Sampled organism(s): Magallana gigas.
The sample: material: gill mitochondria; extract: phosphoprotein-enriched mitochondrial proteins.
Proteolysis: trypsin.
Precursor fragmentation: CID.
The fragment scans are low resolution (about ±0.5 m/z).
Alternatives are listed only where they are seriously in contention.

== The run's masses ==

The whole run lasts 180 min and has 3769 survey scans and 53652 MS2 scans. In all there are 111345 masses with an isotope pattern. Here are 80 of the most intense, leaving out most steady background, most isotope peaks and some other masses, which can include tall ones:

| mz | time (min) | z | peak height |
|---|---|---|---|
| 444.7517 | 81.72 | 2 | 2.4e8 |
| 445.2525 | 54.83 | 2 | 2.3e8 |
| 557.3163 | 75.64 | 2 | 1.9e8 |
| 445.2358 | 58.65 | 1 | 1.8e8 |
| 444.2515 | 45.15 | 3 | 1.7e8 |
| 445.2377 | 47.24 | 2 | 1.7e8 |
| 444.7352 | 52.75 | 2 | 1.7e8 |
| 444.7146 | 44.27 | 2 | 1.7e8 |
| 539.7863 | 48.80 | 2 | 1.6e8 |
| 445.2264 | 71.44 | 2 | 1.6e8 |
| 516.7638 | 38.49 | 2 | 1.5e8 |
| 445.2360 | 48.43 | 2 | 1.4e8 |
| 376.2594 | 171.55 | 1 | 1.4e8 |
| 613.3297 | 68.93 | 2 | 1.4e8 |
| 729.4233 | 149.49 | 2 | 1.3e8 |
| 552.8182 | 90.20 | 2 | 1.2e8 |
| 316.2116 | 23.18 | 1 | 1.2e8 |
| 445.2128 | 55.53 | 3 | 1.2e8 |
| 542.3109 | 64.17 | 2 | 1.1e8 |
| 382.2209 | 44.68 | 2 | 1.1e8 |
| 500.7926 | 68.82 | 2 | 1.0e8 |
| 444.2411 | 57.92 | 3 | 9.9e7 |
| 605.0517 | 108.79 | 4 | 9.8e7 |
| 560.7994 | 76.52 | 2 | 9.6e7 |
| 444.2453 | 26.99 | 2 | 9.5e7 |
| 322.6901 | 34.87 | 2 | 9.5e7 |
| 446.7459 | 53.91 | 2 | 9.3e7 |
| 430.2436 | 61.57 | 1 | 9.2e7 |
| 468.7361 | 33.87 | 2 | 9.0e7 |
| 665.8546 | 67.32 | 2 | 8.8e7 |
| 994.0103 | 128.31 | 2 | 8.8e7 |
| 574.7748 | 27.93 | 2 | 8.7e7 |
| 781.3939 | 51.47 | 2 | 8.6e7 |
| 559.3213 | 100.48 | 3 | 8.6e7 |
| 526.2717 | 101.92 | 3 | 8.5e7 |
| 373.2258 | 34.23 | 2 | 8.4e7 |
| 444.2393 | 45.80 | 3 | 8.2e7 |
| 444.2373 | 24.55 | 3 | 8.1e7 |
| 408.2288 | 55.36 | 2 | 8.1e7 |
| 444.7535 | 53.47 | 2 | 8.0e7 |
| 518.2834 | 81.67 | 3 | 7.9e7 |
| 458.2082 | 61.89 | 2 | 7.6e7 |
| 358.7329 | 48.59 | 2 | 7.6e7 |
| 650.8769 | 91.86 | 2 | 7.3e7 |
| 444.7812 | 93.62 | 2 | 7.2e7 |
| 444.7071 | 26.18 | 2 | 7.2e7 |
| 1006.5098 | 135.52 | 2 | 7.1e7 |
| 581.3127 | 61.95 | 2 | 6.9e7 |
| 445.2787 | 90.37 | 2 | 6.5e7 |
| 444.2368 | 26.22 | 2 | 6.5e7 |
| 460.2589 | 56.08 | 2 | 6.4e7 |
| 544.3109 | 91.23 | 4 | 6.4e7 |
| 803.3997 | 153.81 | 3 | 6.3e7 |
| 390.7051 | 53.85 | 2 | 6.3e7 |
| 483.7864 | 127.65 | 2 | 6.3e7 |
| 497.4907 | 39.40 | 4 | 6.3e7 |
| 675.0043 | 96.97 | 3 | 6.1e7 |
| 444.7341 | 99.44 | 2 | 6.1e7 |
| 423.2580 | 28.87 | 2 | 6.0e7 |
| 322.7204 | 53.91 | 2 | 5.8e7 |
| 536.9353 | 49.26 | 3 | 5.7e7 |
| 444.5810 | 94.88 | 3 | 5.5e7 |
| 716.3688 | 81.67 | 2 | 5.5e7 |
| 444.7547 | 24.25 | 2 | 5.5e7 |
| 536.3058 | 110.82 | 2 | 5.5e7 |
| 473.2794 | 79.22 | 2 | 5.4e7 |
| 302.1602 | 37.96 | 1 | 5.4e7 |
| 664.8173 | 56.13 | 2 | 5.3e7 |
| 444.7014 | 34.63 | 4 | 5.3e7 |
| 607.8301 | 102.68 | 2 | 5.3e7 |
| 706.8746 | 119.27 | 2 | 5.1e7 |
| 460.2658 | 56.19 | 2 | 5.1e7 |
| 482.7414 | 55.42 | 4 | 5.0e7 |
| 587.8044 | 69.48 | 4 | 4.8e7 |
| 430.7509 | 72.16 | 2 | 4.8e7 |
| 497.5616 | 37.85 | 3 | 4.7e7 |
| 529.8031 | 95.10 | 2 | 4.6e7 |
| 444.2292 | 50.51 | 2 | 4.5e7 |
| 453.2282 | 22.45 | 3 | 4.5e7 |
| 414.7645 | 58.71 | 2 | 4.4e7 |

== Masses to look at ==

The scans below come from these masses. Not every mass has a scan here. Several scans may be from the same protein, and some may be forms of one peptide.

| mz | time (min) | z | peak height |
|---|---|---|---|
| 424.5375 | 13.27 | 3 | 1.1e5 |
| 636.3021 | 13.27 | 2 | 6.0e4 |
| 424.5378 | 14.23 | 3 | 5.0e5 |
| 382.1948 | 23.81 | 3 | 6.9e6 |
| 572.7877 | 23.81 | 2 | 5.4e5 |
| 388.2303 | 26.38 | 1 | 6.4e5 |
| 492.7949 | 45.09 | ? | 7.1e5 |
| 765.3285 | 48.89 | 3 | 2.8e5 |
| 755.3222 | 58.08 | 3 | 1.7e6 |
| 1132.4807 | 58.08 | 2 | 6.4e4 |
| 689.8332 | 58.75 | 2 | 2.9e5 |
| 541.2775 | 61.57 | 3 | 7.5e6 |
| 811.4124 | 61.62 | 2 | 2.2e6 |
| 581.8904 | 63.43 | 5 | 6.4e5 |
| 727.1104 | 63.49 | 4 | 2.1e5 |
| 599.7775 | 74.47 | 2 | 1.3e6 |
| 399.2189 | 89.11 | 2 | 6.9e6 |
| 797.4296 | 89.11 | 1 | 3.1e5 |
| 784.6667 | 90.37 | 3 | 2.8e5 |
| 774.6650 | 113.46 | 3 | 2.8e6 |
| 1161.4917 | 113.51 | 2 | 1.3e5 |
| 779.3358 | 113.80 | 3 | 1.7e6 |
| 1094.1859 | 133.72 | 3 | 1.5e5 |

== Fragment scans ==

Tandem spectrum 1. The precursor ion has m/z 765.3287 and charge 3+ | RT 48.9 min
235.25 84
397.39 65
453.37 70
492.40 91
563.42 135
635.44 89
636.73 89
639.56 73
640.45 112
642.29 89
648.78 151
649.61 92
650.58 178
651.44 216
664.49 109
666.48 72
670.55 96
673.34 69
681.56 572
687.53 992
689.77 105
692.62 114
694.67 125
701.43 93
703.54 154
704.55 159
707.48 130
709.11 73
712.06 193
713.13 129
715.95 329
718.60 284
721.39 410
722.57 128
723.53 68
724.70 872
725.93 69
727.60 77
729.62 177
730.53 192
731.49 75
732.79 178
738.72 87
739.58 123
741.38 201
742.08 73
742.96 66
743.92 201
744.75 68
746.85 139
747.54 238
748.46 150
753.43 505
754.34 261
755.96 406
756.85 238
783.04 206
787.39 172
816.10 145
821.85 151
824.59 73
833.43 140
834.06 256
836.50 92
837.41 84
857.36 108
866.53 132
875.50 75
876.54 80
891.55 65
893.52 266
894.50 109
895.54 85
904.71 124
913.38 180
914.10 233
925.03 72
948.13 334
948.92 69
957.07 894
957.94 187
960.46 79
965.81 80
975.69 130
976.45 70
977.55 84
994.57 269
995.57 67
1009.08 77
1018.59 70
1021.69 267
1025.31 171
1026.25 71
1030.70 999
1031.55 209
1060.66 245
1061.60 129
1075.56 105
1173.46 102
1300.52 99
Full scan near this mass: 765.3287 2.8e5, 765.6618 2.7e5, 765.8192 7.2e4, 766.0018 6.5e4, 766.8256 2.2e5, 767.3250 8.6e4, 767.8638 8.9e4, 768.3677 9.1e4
Peak labels:
| m/z | ion |
|---|---|
| 492.40 | y4 |
| 563.42 | y5 +A |
| 664.49 | y6 +T |
| 721.39 | y7 +G |
| 836.50 | y8 +D |
| 893.52 | y9 +G |
| 994.57 | y10 +T |
| 635.44 | y12^2 +TC[Propionamide] |
| 739.58 | y14^2 +AH |
| 783.04 | y15^2 +S |
| 833.43 | y16^2 +T |
| 913.38 | y17^2 +C[Carbamidomethyl] |
| 957.07 | y18^2 +S |
| 1030.70 | y19^2 +F |
| 687.53 | y19^3 |
| 235.25 | b2 +AY |
| 1300.52 | b11 |
| 701.43 | b12^2 +T |
| 787.39 | b14^2 +GD |
| 816.10 | b15^2 +G |
| 866.53 | b16^2 +T |
| 975.69 | b18^2 +AM[Oxidation] |
| 1060.66 | b20^2 +VA |
| 875.50 | y9-H2O |
| 824.59 | y16-H2O^2 |
| 948.13 | y18-H2O^2 |
| 1025.31 | b19^2 or b9 |
| 722.57 | y7+i |
| 894.50 | y9+i |
| 995.57 | y10+i |
Best candidate: AYFSC[Carbamidomethyl]TSAHTC[Propionamide]TGDGTAM[Oxidation]VAR [medium]

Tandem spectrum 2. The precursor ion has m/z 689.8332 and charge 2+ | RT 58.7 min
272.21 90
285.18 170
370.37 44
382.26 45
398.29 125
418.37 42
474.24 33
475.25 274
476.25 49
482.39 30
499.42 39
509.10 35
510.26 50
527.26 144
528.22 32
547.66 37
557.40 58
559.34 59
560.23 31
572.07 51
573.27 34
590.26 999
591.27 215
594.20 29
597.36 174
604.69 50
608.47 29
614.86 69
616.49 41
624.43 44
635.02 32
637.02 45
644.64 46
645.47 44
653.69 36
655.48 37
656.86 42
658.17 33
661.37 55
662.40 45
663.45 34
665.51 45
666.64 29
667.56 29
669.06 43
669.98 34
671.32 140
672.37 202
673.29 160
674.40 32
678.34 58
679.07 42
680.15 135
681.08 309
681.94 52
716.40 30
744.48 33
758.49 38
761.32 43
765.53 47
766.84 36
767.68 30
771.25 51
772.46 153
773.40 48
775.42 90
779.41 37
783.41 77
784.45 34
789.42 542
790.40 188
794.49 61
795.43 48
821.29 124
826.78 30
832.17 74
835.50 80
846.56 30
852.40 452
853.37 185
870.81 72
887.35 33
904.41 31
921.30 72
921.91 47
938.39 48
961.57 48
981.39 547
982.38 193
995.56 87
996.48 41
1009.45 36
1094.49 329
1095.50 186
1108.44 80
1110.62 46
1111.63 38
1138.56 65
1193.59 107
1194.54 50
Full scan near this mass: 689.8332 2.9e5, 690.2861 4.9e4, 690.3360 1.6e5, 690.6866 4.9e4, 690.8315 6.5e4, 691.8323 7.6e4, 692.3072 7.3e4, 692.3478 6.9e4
Peak labels:
| m/z | ion |
|---|---|
| 475.25 | y4 |
| 590.26 | y5 +N[Deamidated] |
| 852.40 | y7 +YV |
| 981.39 | y8 +E |
| 1094.49 | y9 +I |
| 1193.59 | y10 +V |
| 597.36 | y10^2 |
| 285.18 | b3 +GQV |
| 398.29 | b4 +I |
| 527.26 | b5 +E |
| 789.42 | b7 +YV |
| 904.41 | b8 +N[Deamidated] |
| 961.57 | b9 +G |
| 272.21 | y2-H2O |
| 671.32 | y6-H2O |
| 510.26 | b5-NH3 |
| 672.37 | b6-H2O |
| 772.46 | b7-NH3 |
| 681.08 | p-H2O^2 |
| 476.25 | y4+i |
| 528.22 | b5+i |
| 591.27 | y5+i |
| 773.40 | b7-NH3+i |
| 790.40 | b7+i |
| 853.37 | y7+i |
| 982.38 | y8+i |
| 1095.50 | y9+i |
| 1194.54 | y10+i |
Best candidate: GQVIEYVN[Deamidated]GQDR [high]

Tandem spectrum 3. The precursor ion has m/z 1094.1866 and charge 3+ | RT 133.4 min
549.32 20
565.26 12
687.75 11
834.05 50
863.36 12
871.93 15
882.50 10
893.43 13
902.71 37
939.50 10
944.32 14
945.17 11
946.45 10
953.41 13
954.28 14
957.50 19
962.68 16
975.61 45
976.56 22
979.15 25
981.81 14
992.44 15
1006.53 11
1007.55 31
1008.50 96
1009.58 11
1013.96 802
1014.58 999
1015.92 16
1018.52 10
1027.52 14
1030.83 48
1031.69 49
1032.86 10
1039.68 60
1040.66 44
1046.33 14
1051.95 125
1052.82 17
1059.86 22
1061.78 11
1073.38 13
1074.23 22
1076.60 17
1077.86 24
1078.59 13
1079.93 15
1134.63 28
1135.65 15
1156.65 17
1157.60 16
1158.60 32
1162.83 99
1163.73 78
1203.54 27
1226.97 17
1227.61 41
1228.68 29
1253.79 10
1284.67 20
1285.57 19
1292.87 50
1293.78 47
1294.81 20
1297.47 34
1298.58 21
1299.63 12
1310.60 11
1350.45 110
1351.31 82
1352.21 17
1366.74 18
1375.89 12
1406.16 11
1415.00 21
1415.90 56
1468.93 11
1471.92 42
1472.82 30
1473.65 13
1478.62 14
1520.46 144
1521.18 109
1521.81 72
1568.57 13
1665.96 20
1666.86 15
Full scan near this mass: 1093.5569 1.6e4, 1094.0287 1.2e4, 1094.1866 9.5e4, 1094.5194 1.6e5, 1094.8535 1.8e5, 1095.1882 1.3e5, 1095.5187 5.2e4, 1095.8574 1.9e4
Peak labels:
| m/z | ion |
|---|---|
| 1134.63 | y11 |
| 1297.47 | y12 +Y |
| 1665.96 | y16 |
| 1039.68 | y19^2 +QFH |
| 1162.83 | y21^2 +FV |
| 1292.87 | y23^2 +ME |
| 1350.45 | y24^2 +D |
| 1415.00 | y25^2 +E |
| 1471.92 | y26^2 +N |
| 1520.46 | y27^2 +P |
| 1013.96 | y27^3 |
| 1051.95 | y28^3 +L |
| 1203.54 | b11 |
| 1074.23 | b19^2 |
| 1135.65 | y11+i |
| 1298.58 | y12+i |
| 1666.86 | y16+i |
Best candidate: AGLPNEDMEFVQFHPTGIYGAGC[Propionamide]LITEGSR [medium]

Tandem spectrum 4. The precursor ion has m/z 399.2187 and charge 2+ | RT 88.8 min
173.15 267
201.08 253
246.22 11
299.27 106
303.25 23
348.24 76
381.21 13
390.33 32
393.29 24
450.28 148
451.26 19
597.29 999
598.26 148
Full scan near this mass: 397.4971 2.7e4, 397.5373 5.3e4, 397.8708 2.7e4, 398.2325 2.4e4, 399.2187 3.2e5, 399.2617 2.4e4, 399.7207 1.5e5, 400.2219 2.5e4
Peak labels:
| m/z | ion |
|---|---|
| 246.22 | y2 +AR |
| 393.29 | y3 +F |
| 450.28 | y4 +G |
| 597.29 | y5 +F |
| 299.27 | y5^2 |
| 201.08 | b2 +SL |
| 348.24 | b3 +F |
| 173.15 | a2 |
| 390.33 | p-H2O^2 |
| 451.26 | y4+i |
| 598.26 | y5+i |
Best candidate: SLFGFAR [high]

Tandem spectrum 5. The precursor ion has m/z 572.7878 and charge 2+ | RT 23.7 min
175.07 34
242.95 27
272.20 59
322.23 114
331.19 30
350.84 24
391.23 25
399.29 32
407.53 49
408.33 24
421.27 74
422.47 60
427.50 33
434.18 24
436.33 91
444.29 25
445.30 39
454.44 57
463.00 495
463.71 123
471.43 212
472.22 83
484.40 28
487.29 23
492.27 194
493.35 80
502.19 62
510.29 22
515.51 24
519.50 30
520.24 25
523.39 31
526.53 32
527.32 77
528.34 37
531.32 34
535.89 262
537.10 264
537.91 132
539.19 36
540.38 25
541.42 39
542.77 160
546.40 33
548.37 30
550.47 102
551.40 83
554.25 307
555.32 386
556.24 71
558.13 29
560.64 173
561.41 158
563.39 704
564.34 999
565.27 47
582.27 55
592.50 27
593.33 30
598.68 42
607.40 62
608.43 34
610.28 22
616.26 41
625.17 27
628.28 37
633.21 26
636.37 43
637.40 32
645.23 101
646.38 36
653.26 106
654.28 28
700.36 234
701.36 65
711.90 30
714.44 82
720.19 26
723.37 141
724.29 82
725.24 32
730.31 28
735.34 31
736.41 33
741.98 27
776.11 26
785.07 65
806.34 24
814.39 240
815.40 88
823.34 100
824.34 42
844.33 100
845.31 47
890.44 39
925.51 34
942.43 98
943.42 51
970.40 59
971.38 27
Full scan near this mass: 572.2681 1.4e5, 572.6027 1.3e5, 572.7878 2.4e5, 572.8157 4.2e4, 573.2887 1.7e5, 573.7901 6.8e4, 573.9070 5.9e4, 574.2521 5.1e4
Peak labels:
| m/z | ion |
|---|---|
| 322.23 | y2 +FR |
| 421.27 | y3 +V |
| 492.27 | y4 +A |
| 563.39 | y5 +A |
| 700.36 | y6 +H |
| 814.39 | y7 +N |
| 942.43 | y8 +Q |
| 331.19 | b3 +AMQ |
| 582.27 | b5 +NH |
| 653.26 | b6 +A |
| 823.34 | b8 +AV |
| 970.40 | b9 +F |
| 806.34 | b8-NH3 |
| 554.25 | a5 |
| 493.35 | y4+i |
| 654.28 | b6+i |
| 701.36 | y6+i |
| 815.40 | y7+i |
| 824.34 | b8+i |
| 943.42 | y8+i |
| 971.38 | b9+i |
Best candidate: AMQNHAAVFR [high]

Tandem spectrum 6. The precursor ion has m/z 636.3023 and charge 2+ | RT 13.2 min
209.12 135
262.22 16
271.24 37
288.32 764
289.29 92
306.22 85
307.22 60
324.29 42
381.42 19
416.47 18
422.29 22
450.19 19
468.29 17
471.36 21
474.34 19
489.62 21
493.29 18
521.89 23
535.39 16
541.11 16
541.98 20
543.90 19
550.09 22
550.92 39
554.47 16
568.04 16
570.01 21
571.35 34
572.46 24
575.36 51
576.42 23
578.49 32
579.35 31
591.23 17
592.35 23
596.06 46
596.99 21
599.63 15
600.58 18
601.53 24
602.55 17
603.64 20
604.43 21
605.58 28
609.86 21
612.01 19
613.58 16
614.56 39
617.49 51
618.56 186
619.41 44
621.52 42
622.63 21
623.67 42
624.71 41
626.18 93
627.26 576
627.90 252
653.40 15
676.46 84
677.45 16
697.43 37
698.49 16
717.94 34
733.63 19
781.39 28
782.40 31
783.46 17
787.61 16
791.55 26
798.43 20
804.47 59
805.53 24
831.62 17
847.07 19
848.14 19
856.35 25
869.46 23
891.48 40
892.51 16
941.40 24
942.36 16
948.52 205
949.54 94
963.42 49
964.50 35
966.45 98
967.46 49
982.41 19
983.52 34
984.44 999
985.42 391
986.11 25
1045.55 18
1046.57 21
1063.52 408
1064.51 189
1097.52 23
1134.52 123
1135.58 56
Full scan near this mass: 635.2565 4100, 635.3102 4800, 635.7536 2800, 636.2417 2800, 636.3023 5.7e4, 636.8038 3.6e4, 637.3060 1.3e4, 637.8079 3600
Peak labels:
| m/z | ion |
|---|---|
| 288.32 | y2 +IR |
| 575.36 | y5 +TAD |
| 676.46 | y6 +T |
| 804.47 | y7 +Q |
| 891.48 | y8 +S |
| 948.52 | y9 +G |
| 1063.52 | y10 +N[Deamidated] |
| 1134.52 | y11 +A |
| 209.12 | b2 +HA |
| 324.29 | b3 +N[Deamidated] |
| 697.43 | b7 |
| 798.43 | b8 +T |
| 869.46 | b9 +A |
| 984.44 | b10 +D |
| 1097.52 | b11 +I |
| 271.24 | y2-NH3 |
| 1046.57 | y10-NH3 |
| 306.22 | b3-H2O |
| 781.39 | b8-NH3 |
| 966.45 | b10-H2O |
| 627.26 | p-H2O^2 |
| 576.42 | y5+i |
| 677.45 | y6+i |
| 698.49 | b7+i |
| 805.53 | y7+i |
| 892.51 | y8+i |
| 949.54 | y9+i |
| 985.42 | b10+i |
| 1064.51 | y10+i |
| 1135.58 | y11+i |
Best candidate: HAN[Deamidated]GSQTTADIR [high]

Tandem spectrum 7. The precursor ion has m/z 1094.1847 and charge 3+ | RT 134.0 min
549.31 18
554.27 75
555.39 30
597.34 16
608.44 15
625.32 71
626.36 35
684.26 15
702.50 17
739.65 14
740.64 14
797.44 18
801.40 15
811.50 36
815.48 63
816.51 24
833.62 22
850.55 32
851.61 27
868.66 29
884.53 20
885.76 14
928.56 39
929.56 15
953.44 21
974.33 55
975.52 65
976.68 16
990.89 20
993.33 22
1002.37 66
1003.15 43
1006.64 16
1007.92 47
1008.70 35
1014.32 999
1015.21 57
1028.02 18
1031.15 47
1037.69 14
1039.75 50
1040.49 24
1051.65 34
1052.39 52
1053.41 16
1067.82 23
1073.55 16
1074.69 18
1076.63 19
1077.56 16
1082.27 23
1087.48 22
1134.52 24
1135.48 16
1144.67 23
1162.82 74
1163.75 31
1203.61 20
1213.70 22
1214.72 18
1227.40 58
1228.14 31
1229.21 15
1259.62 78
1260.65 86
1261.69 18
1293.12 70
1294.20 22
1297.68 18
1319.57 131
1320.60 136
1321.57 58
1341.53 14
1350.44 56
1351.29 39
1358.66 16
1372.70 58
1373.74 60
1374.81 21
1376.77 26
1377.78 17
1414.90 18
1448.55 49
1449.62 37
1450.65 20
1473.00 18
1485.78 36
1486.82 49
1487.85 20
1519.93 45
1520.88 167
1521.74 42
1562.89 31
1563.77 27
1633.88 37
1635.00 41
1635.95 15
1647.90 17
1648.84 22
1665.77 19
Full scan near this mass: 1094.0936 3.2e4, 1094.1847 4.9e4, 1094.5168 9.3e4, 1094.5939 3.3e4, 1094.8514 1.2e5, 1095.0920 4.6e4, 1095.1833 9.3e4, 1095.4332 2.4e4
Peak labels:
| m/z | ion |
|---|---|
| 1134.52 | y11 |
| 833.62 | y16^2 |
| 1039.75 | y19^2 +QFH |
| 1162.82 | y21^2 +FV |
| 1087.48 | b10-NH3 |
| 1135.48 | y11+i |
Best candidate: AGLPNEDMEFVQFHPTGIYGAGC[Propionamide]LITEGSR [very low]

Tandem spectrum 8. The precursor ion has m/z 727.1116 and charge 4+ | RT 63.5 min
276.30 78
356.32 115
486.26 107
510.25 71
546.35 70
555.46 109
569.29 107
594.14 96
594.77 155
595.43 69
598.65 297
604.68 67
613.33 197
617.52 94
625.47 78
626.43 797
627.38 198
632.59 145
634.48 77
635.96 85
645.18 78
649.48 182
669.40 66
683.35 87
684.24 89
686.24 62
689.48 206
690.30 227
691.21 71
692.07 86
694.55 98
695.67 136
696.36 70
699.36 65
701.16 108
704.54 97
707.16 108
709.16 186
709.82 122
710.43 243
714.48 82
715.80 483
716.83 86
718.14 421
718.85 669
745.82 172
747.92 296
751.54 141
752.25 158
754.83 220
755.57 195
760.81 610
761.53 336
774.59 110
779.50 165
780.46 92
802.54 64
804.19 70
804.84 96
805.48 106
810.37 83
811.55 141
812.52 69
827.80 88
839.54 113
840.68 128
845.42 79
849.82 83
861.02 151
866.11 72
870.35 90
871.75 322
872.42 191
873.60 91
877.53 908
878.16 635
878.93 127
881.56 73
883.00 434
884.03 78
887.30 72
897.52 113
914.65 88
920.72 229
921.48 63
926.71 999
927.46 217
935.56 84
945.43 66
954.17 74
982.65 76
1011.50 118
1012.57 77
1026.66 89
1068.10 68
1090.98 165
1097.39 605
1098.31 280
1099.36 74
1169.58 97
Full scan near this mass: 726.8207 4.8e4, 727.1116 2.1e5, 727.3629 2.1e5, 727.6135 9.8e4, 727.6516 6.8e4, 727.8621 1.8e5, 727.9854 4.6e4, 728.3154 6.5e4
Peak labels:
| m/z | ion |
|---|---|
| 569.29 | y5 |
| 626.43 | y6 +G |
| 839.54 | y8 +NV |
| 1011.50 | y10 +GD |
| 811.55 | y15^2 |
| 715.80 | y20^3 |
| 877.53 | y24^3 |
| 926.71 | y25^3 +F |
| 276.30 | b2 +KF |
| 486.26 | b4 +PL |
| 761.53 | b6 +C[Carbamidomethyl]D |
| 897.52 | b15^2 |
| 1090.98 | b19^2 |
| 760.81 | b20^3 +V |
| 883.00 | b24^3 |
| 802.54 | y15-H2O^2 |
| 627.38 | y6+i |
| 1012.57 | y10+i |
Best candidate: KFPLC[Carbamidomethyl]DGSHNKHNEETGDNVGPLVLK [fairly high]

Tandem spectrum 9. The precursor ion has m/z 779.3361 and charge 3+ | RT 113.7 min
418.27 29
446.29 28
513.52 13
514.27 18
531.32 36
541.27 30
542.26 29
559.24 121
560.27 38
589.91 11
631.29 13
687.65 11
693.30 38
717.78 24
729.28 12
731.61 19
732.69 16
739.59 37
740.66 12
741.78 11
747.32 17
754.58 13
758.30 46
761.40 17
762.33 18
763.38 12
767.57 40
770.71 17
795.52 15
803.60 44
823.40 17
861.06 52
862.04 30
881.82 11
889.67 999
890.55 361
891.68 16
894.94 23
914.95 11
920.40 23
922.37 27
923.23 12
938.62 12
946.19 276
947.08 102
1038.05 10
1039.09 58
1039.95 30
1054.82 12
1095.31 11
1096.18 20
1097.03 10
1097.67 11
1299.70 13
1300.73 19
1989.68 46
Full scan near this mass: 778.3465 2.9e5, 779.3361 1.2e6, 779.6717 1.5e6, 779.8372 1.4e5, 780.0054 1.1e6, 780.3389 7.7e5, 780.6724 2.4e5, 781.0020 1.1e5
Peak labels:
| m/z | ion |
|---|---|
| 739.59 | y12^2 |
| 803.60 | y13^2 +Q |
| 861.06 | y14^2 +D |
| 889.67 | y15^2 +G |
| 946.19 | y16^2 +L |
| 1039.09 | y17^2 +W |
| 693.30 | y17^3 |
| 446.29 | b4 |
| 559.24 | b5 +L |
| 541.27 | b5-H2O |
| 418.27 | a4 |
| 531.32 | a5 |
| 560.27 | b5+i |
Best candidate: GSDWLGDQDAIHYMC[Carbamidomethyl]E[Methyl]EAPK [medium]; GSDWLGDQDAIHYMC[Carbamidomethyl]EE[Methyl]APK [very low]
Positional isomers that this scan does not fully resolve.

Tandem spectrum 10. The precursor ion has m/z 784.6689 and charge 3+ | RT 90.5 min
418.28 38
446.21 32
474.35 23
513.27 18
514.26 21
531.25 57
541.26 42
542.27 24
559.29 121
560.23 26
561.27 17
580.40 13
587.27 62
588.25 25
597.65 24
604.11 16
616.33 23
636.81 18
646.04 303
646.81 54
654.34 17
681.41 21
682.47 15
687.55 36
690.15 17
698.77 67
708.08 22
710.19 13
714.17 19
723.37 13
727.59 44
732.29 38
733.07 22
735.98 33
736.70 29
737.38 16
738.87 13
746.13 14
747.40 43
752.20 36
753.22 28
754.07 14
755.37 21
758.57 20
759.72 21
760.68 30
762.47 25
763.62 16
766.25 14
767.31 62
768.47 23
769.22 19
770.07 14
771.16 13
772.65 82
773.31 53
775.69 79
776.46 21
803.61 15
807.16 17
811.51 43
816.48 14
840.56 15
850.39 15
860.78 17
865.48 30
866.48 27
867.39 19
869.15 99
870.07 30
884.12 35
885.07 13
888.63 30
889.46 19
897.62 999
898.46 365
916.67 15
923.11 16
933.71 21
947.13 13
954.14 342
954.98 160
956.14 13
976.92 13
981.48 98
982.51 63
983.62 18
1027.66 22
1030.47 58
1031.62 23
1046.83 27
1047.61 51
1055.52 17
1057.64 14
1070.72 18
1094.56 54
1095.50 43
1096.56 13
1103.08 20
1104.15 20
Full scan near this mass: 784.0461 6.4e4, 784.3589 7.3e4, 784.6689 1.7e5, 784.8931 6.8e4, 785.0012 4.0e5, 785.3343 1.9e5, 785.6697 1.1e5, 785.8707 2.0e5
Peak labels:
| m/z | ion |
|---|---|
| 587.27 | y5 |
| 869.15 | y14^2 |
| 897.62 | y15^2 +G |
| 954.14 | y16^2 +L |
| 446.21 | b4 |
| 559.29 | b5 +L |
| 616.33 | b6 +G |
| 560.23 | b5+i |
| 588.25 | y5+i |
Best candidate: GSDWLGDQDAIHYM[Oxidation]C[Carbamidomethyl]E[Methyl]EAPK [medium]; GSDWLGDQDAIHYM[Oxidation]C[Carbamidomethyl]EE[Methyl]APK [very low]
Positional isomers that this scan does not fully resolve.

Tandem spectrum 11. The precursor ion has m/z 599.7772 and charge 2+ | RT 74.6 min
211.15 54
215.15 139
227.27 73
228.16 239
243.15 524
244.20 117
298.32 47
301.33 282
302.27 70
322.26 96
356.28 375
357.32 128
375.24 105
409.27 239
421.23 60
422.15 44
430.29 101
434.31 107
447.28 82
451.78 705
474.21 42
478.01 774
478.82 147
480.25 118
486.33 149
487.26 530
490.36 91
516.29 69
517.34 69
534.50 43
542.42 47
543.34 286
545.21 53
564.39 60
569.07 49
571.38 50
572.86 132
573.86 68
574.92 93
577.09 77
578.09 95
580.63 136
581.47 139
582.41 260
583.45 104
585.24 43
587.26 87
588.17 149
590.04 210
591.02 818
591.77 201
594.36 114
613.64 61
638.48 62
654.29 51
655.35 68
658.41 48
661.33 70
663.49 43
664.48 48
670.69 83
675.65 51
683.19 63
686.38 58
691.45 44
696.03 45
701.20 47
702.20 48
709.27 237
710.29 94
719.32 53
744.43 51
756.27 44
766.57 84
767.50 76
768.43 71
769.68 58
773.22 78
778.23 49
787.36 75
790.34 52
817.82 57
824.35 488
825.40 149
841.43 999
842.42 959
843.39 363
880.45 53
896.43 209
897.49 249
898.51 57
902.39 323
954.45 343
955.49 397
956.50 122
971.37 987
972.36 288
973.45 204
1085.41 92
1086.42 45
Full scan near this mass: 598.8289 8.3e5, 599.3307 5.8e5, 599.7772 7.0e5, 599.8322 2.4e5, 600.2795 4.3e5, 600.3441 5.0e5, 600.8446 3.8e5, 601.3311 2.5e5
Peak labels:
| m/z | ion |
|---|---|
| 322.26 | y2 +FR |
| 409.27 | y3 +S |
| 480.25 | y4 +A |
| 594.36 | y5 +N |
| 709.27 | y6 +D |
| 824.35 | y7 +D |
| 971.37 | y8 +F |
| 486.33 | y8^2 |
| 1085.41 | y9 +N |
| 543.34 | y9^2 |
| 228.16 | b2 +IN |
| 375.24 | b3 +F |
| 490.36 | b4 +D |
| 719.32 | b6 +DN |
| 790.34 | b7 +A |
| 211.15 | b2-NH3 |
| 587.26 | b5-H2O |
| 588.17 | b5-NH3 |
| 701.20 | b6-H2O |
| 702.20 | b6-NH3 |
| 773.22 | b7-NH3 |
| 591.02 | p-H2O^2 |
| 710.29 | y6+i |
| 825.40 | y7+i |
| 972.36 | y8+i |
| 1086.42 | y9+i |
Best candidate: INFDDNASFR [high]

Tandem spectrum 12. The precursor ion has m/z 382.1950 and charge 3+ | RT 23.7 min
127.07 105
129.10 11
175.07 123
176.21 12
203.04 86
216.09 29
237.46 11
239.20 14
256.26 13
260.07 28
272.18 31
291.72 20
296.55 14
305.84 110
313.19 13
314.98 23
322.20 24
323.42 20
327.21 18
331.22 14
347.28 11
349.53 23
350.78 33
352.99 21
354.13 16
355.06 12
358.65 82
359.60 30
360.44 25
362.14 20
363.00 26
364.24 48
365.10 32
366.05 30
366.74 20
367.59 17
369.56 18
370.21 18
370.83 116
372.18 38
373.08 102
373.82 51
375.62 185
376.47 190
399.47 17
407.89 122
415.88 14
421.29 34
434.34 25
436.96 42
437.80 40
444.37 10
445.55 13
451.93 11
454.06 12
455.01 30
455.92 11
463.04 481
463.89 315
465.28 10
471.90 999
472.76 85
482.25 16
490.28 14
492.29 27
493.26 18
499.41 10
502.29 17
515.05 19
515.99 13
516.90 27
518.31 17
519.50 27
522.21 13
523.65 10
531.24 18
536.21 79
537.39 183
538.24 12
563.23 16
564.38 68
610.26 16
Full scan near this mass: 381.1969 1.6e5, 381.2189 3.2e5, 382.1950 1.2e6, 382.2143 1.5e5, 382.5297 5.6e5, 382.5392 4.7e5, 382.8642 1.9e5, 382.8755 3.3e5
The same neutral mass as scan 5, at another charge and at about the same time. The peaks in common include that scan's y2, y3 and y4.
Peak labels:
| m/z | ion |
|---|---|
| 175.07 | y1 +R |
| 322.20 | y2 +F |
| 421.29 | y3 +V |
| 492.29 | y4 +A |
| 350.78 | y6^2 +HA |
| 407.89 | y7^2 +N |
| 471.90 | y8^2 +Q |
| 537.39 | y9^2 +M |
| 358.65 | y9^3 |
| 203.04 | b2 +AM |
| 376.47 | p-H2O^3 |
Best candidate: AMQNHAAVFR [high]

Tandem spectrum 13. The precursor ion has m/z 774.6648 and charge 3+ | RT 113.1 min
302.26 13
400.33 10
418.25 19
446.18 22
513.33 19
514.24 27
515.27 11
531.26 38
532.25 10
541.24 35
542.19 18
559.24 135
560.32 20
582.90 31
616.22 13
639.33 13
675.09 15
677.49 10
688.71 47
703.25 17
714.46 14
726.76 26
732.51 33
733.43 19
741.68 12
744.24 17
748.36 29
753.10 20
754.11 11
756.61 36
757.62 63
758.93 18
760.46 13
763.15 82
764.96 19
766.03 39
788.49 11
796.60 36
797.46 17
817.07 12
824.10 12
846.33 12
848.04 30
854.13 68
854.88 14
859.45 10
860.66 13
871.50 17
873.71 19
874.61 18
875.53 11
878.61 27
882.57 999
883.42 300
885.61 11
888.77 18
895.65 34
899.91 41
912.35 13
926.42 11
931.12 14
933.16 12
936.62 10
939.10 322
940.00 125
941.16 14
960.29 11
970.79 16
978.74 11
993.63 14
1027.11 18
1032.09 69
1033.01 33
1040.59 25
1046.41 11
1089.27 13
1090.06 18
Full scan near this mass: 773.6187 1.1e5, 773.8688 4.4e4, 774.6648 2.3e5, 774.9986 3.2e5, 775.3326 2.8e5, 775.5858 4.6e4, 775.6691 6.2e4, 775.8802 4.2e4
Peak labels:
| m/z | ion |
|---|---|
| 732.51 | y12^2 |
| 796.60 | y13^2 +Q |
| 854.13 | y14^2 +D |
| 882.57 | y15^2 +G |
| 939.10 | y16^2 +L |
| 1032.09 | y17^2 +W |
| 726.76 | y18^3 +D |
| 446.18 | b4 |
| 559.24 | b5 +L |
| 541.24 | b5-H2O |
| 560.32 | b5+i |
Best candidate: GSDWLGDQDAIHYMC[Carbamidomethyl]EEAPK [high]

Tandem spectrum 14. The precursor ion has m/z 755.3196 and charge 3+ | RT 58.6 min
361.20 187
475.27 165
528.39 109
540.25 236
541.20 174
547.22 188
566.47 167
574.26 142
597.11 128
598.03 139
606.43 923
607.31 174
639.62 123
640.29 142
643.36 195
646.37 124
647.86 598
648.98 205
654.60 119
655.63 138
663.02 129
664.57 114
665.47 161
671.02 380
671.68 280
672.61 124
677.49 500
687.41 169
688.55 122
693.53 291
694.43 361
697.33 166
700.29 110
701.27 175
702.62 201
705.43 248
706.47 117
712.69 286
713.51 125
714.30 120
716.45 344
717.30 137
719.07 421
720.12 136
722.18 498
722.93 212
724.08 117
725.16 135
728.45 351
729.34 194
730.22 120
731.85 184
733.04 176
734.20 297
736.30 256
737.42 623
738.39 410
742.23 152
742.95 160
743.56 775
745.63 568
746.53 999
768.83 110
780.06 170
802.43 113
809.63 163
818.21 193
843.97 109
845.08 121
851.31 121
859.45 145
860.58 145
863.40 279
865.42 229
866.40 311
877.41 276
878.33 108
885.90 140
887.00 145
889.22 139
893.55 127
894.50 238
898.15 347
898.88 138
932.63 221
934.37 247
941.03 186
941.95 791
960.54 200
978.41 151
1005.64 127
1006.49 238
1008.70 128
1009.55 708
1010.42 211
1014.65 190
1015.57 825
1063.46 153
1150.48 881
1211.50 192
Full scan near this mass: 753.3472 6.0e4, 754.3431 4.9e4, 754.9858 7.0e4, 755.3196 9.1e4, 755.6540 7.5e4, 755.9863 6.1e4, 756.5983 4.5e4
Peak labels:
| m/z | ion |
|---|---|
| 547.22 | y5 |
| 705.43 | y7 +GT |
| 877.41 | y9 +GD |
| 978.41 | y10 +T |
| 898.15 | y17^2 |
| 941.95 | y18^2 +S |
| 1015.57 | y19^2 +F |
| 677.49 | y19^3 |
| 694.43 | b12^2 |
| 722.93 | b13^2 +G |
| 960.54 | b18^2 |
| 859.45 | b16^2 or y9-H2O |
| 706.47 | y7+i |
| 878.33 | y9+i |
Best candidate: AYFSC[Carbamidomethyl]TSAHTC[Carbamidomethyl]TGDGTAMVAR [high]

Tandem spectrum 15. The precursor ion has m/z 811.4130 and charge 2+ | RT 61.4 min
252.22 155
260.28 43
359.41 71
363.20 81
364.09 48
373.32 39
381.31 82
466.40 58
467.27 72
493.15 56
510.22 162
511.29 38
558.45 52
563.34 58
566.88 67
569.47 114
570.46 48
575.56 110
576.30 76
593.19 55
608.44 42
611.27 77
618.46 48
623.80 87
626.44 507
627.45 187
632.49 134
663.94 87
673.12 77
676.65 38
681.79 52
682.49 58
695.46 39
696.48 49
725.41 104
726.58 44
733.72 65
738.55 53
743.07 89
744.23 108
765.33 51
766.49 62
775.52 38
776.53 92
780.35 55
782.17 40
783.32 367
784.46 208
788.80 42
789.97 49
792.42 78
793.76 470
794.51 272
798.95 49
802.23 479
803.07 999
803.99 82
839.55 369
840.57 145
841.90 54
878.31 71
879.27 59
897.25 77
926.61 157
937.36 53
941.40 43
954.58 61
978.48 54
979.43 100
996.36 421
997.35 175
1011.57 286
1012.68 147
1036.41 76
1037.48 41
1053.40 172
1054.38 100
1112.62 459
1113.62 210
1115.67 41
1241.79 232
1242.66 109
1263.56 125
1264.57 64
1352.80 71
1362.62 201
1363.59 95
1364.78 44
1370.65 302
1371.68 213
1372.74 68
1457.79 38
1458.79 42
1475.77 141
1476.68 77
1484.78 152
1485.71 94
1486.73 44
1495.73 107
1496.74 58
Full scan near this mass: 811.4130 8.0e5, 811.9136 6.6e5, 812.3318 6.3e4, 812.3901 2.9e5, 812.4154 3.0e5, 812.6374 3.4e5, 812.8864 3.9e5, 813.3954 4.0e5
Compared with scan 8, the neutral mass is about 1283.61 Da lighter. Shared peaks include scan 8's y5, y6, y8 and y10.
Peak labels:
| m/z | ion |
|---|---|
| 260.28 | y2 +LK |
| 359.41 | y3 +V |
| 569.47 | y5 +PL |
| 626.44 | y6 +G |
| 725.41 | y7 +V |
| 839.55 | y8 +N |
| 954.58 | y9 +D |
| 1011.57 | y10 +G |
| 1112.62 | y11 +T |
| 1241.79 | y12 +E |
| 1370.65 | y13 +E |
| 1484.78 | y14 +N |
| 743.07 | y14^2 |
| 252.22 | b2 +HN |
| 381.31 | b3 +E |
| 510.22 | b4 +E |
| 611.27 | b5 +T |
| 783.32 | b7 +GD |
| 897.25 | b8 +N |
| 996.36 | b9 +V |
| 1053.40 | b10 +G |
| 1263.56 | b12 +PL |
| 632.49 | b12^2 |
| 1362.62 | b13 +V |
| 1475.77 | b14 +L |
| 608.44 | y6-H2O |
| 1352.80 | y13-H2O |
| 363.20 | b3-H2O |
| 493.15 | b4-NH3 |
| 593.19 | b5-H2O |
| 765.33 | b7-H2O |
| 978.48 | b9-H2O |
| 979.43 | b9-NH3 |
| 1036.41 | b10-NH3 |
| 1457.79 | b14-H2O |
| 1458.79 | b14-NH3 |
| 802.23 | p-H2O^2 |
| 511.29 | b4+i |
| 570.46 | y5+i |
| 627.45 | y6+i |
| 726.58 | y7+i |
| 784.46 | b7+i |
| 840.57 | y8+i |
| 997.35 | b9+i |
| 1012.68 | y10+i |
| 1037.48 | b10-NH3+i |
| 1054.38 | b10+i |
| 1113.62 | y11+i |
| 1242.66 | y12+i |
| 1264.57 | b12+i |
| 1363.59 | b13+i |
| 1371.68 | y13+i |
| 1476.68 | b14+i |
| 1485.71 | y14+i |
Best candidate: HNEETGDNVGPLVLK [high]

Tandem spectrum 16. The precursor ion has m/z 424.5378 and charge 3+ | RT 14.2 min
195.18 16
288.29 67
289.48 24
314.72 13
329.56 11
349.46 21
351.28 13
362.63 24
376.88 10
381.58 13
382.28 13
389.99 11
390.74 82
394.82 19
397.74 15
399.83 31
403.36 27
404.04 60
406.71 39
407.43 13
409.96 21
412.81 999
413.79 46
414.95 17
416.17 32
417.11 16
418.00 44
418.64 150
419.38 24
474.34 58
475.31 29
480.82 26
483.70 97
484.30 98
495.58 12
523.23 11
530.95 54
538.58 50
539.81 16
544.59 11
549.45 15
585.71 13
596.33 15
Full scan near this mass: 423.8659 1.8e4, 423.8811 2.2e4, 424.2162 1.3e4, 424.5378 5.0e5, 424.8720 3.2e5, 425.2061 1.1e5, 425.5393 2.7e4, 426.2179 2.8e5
Peak labels:
| m/z | ion |
|---|---|
| 403.36 | y3 +DIR |
| 474.34 | y4 +A |
| 349.46 | b7^2 |
| 399.83 | b8^2 +T |
| 390.74 | b8-H2O^2 |
| 483.70 | b10-H2O^2 |
| 418.64 | p-H2O^3 |
Best candidate: HAN[Deamidated]GSQTTADIR [medium]; HANGSQ[Deamidated]TTADIR [very low]
Positional isomers that this scan does not fully resolve.

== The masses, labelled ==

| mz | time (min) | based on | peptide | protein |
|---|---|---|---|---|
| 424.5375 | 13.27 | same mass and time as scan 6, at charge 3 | HAN[Deamidated]GSQTTADIR | Succinate dehydrogenase [ubiquinone] flavoprotein subunit, mitochondrial (A0A8W8N2K5) |
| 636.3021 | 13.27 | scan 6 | HAN[Deamidated]GSQTTADIR | Succinate dehydrogenase [ubiquinone] flavoprotein subunit, mitochondrial (A0A8W8N2K5) |
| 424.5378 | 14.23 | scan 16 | HAN[Deamidated]GSQTTADIR (site uncertain) | Succinate dehydrogenase [ubiquinone] flavoprotein subunit, mitochondrial (A0A8W8N2K5) |
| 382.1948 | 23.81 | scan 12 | AMQNHAAVFR | Succinate dehydrogenase [ubiquinone] flavoprotein subunit, mitochondrial (A0A8W8N2K5) |
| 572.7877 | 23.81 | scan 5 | AMQNHAAVFR | Succinate dehydrogenase [ubiquinone] flavoprotein subunit, mitochondrial (A0A8W8N2K5) |
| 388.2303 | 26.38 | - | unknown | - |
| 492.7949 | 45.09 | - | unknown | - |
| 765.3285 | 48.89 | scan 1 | AYFSC[Carbamidomethyl]TSAHTC[Propionamide]TGDGTAM[Oxidation]VAR (uncertain) | Succinate dehydrogenase [ubiquinone] flavoprotein subunit, mitochondrial (A0A8W8N2K5), if the peptide is right |
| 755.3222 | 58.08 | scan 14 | AYFSC[Carbamidomethyl]TSAHTC[Carbamidomethyl]TGDGTAMVAR | Succinate dehydrogenase [ubiquinone] flavoprotein subunit, mitochondrial (A0A8W8N2K5) |
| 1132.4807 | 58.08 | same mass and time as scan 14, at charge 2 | AYFSC[Carbamidomethyl]TSAHTC[Carbamidomethyl]TGDGTAMVAR | Succinate dehydrogenase [ubiquinone] flavoprotein subunit, mitochondrial (A0A8W8N2K5) |
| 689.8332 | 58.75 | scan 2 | GQVIEYVN[Deamidated]GQDR | Succinate dehydrogenase [ubiquinone] flavoprotein subunit, mitochondrial (A0A8W8N2K5) |
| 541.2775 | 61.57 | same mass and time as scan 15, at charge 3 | HNEETGDNVGPLVLK | CDGSH iron-sulfur domain-containing protein 2 homologue (K1RGS5) |
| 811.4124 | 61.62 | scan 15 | HNEETGDNVGPLVLK | CDGSH iron-sulfur domain-containing protein 2 homologue (K1RGS5) |
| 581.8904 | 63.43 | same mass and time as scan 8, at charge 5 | KFPLC[Carbamidomethyl]DGSHNKHNEETGDNVGPLVLK | CDGSH iron-sulfur domain-containing protein 2 homologue (K1RGS5) |
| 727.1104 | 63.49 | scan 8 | KFPLC[Carbamidomethyl]DGSHNKHNEETGDNVGPLVLK | CDGSH iron-sulfur domain-containing protein 2 homologue (K1RGS5) |
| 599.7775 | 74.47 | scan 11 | INFDDNASFR | Succinate--CoA ligase [GDP-forming] subunit beta, mitochondrial (A0A8W8LVV8) |
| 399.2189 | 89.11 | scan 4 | SLFGFAR | CDGSH iron-sulfur domain-containing protein 2 homologue (K1RGS5) |
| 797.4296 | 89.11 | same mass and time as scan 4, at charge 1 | SLFGFAR | CDGSH iron-sulfur domain-containing protein 2 homologue (K1RGS5) |
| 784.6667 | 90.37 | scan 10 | GSDWLGDQDAIHYM[Oxidation]C[Carbamidomethyl]E[Methyl]EAPK (site uncertain) | Succinate dehydrogenase [ubiquinone] flavoprotein subunit, mitochondrial (A0A8W8N2K5) |
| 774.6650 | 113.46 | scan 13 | GSDWLGDQDAIHYMC[Carbamidomethyl]EEAPK | Succinate dehydrogenase [ubiquinone] flavoprotein subunit, mitochondrial (A0A8W8N2K5) |
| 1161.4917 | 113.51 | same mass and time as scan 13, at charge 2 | GSDWLGDQDAIHYMC[Carbamidomethyl]EEAPK | Succinate dehydrogenase [ubiquinone] flavoprotein subunit, mitochondrial (A0A8W8N2K5) |
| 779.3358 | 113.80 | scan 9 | GSDWLGDQDAIHYMC[Carbamidomethyl]E[Methyl]EAPK (site uncertain) | Succinate dehydrogenase [ubiquinone] flavoprotein subunit, mitochondrial (A0A8W8N2K5) |
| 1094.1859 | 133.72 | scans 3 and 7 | AGLPNEDMEFVQFHPTGIYGAGC[Propionamide]LITEGSR (uncertain) | Succinate dehydrogenase [ubiquinone] flavoprotein subunit, mitochondrial (A0A8W8N2K5), if the peptide is right |

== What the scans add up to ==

- Scans 2, 5, 6, 9, 10, 12, 13, 14 and 16: 5 peptides of Succinate dehydrogenase [ubiquinone] flavoprotein subunit, mitochondrial (A0A8W8N2K5, Magallana gigas). These scans cover residues 131-150, 264-284, 421-432, 503-514 and 520-529 of its 664 residues. Scans 1, 3 and 7 may belong here too.
- Scans 4, 8 and 15: 3 peptides of CDGSH iron-sulfur domain-containing protein 2 homologue (CGI_10021849, K1RGS5, Magallana gigas). These scans cover residues 24-30 and 102-127 of its 130 residues.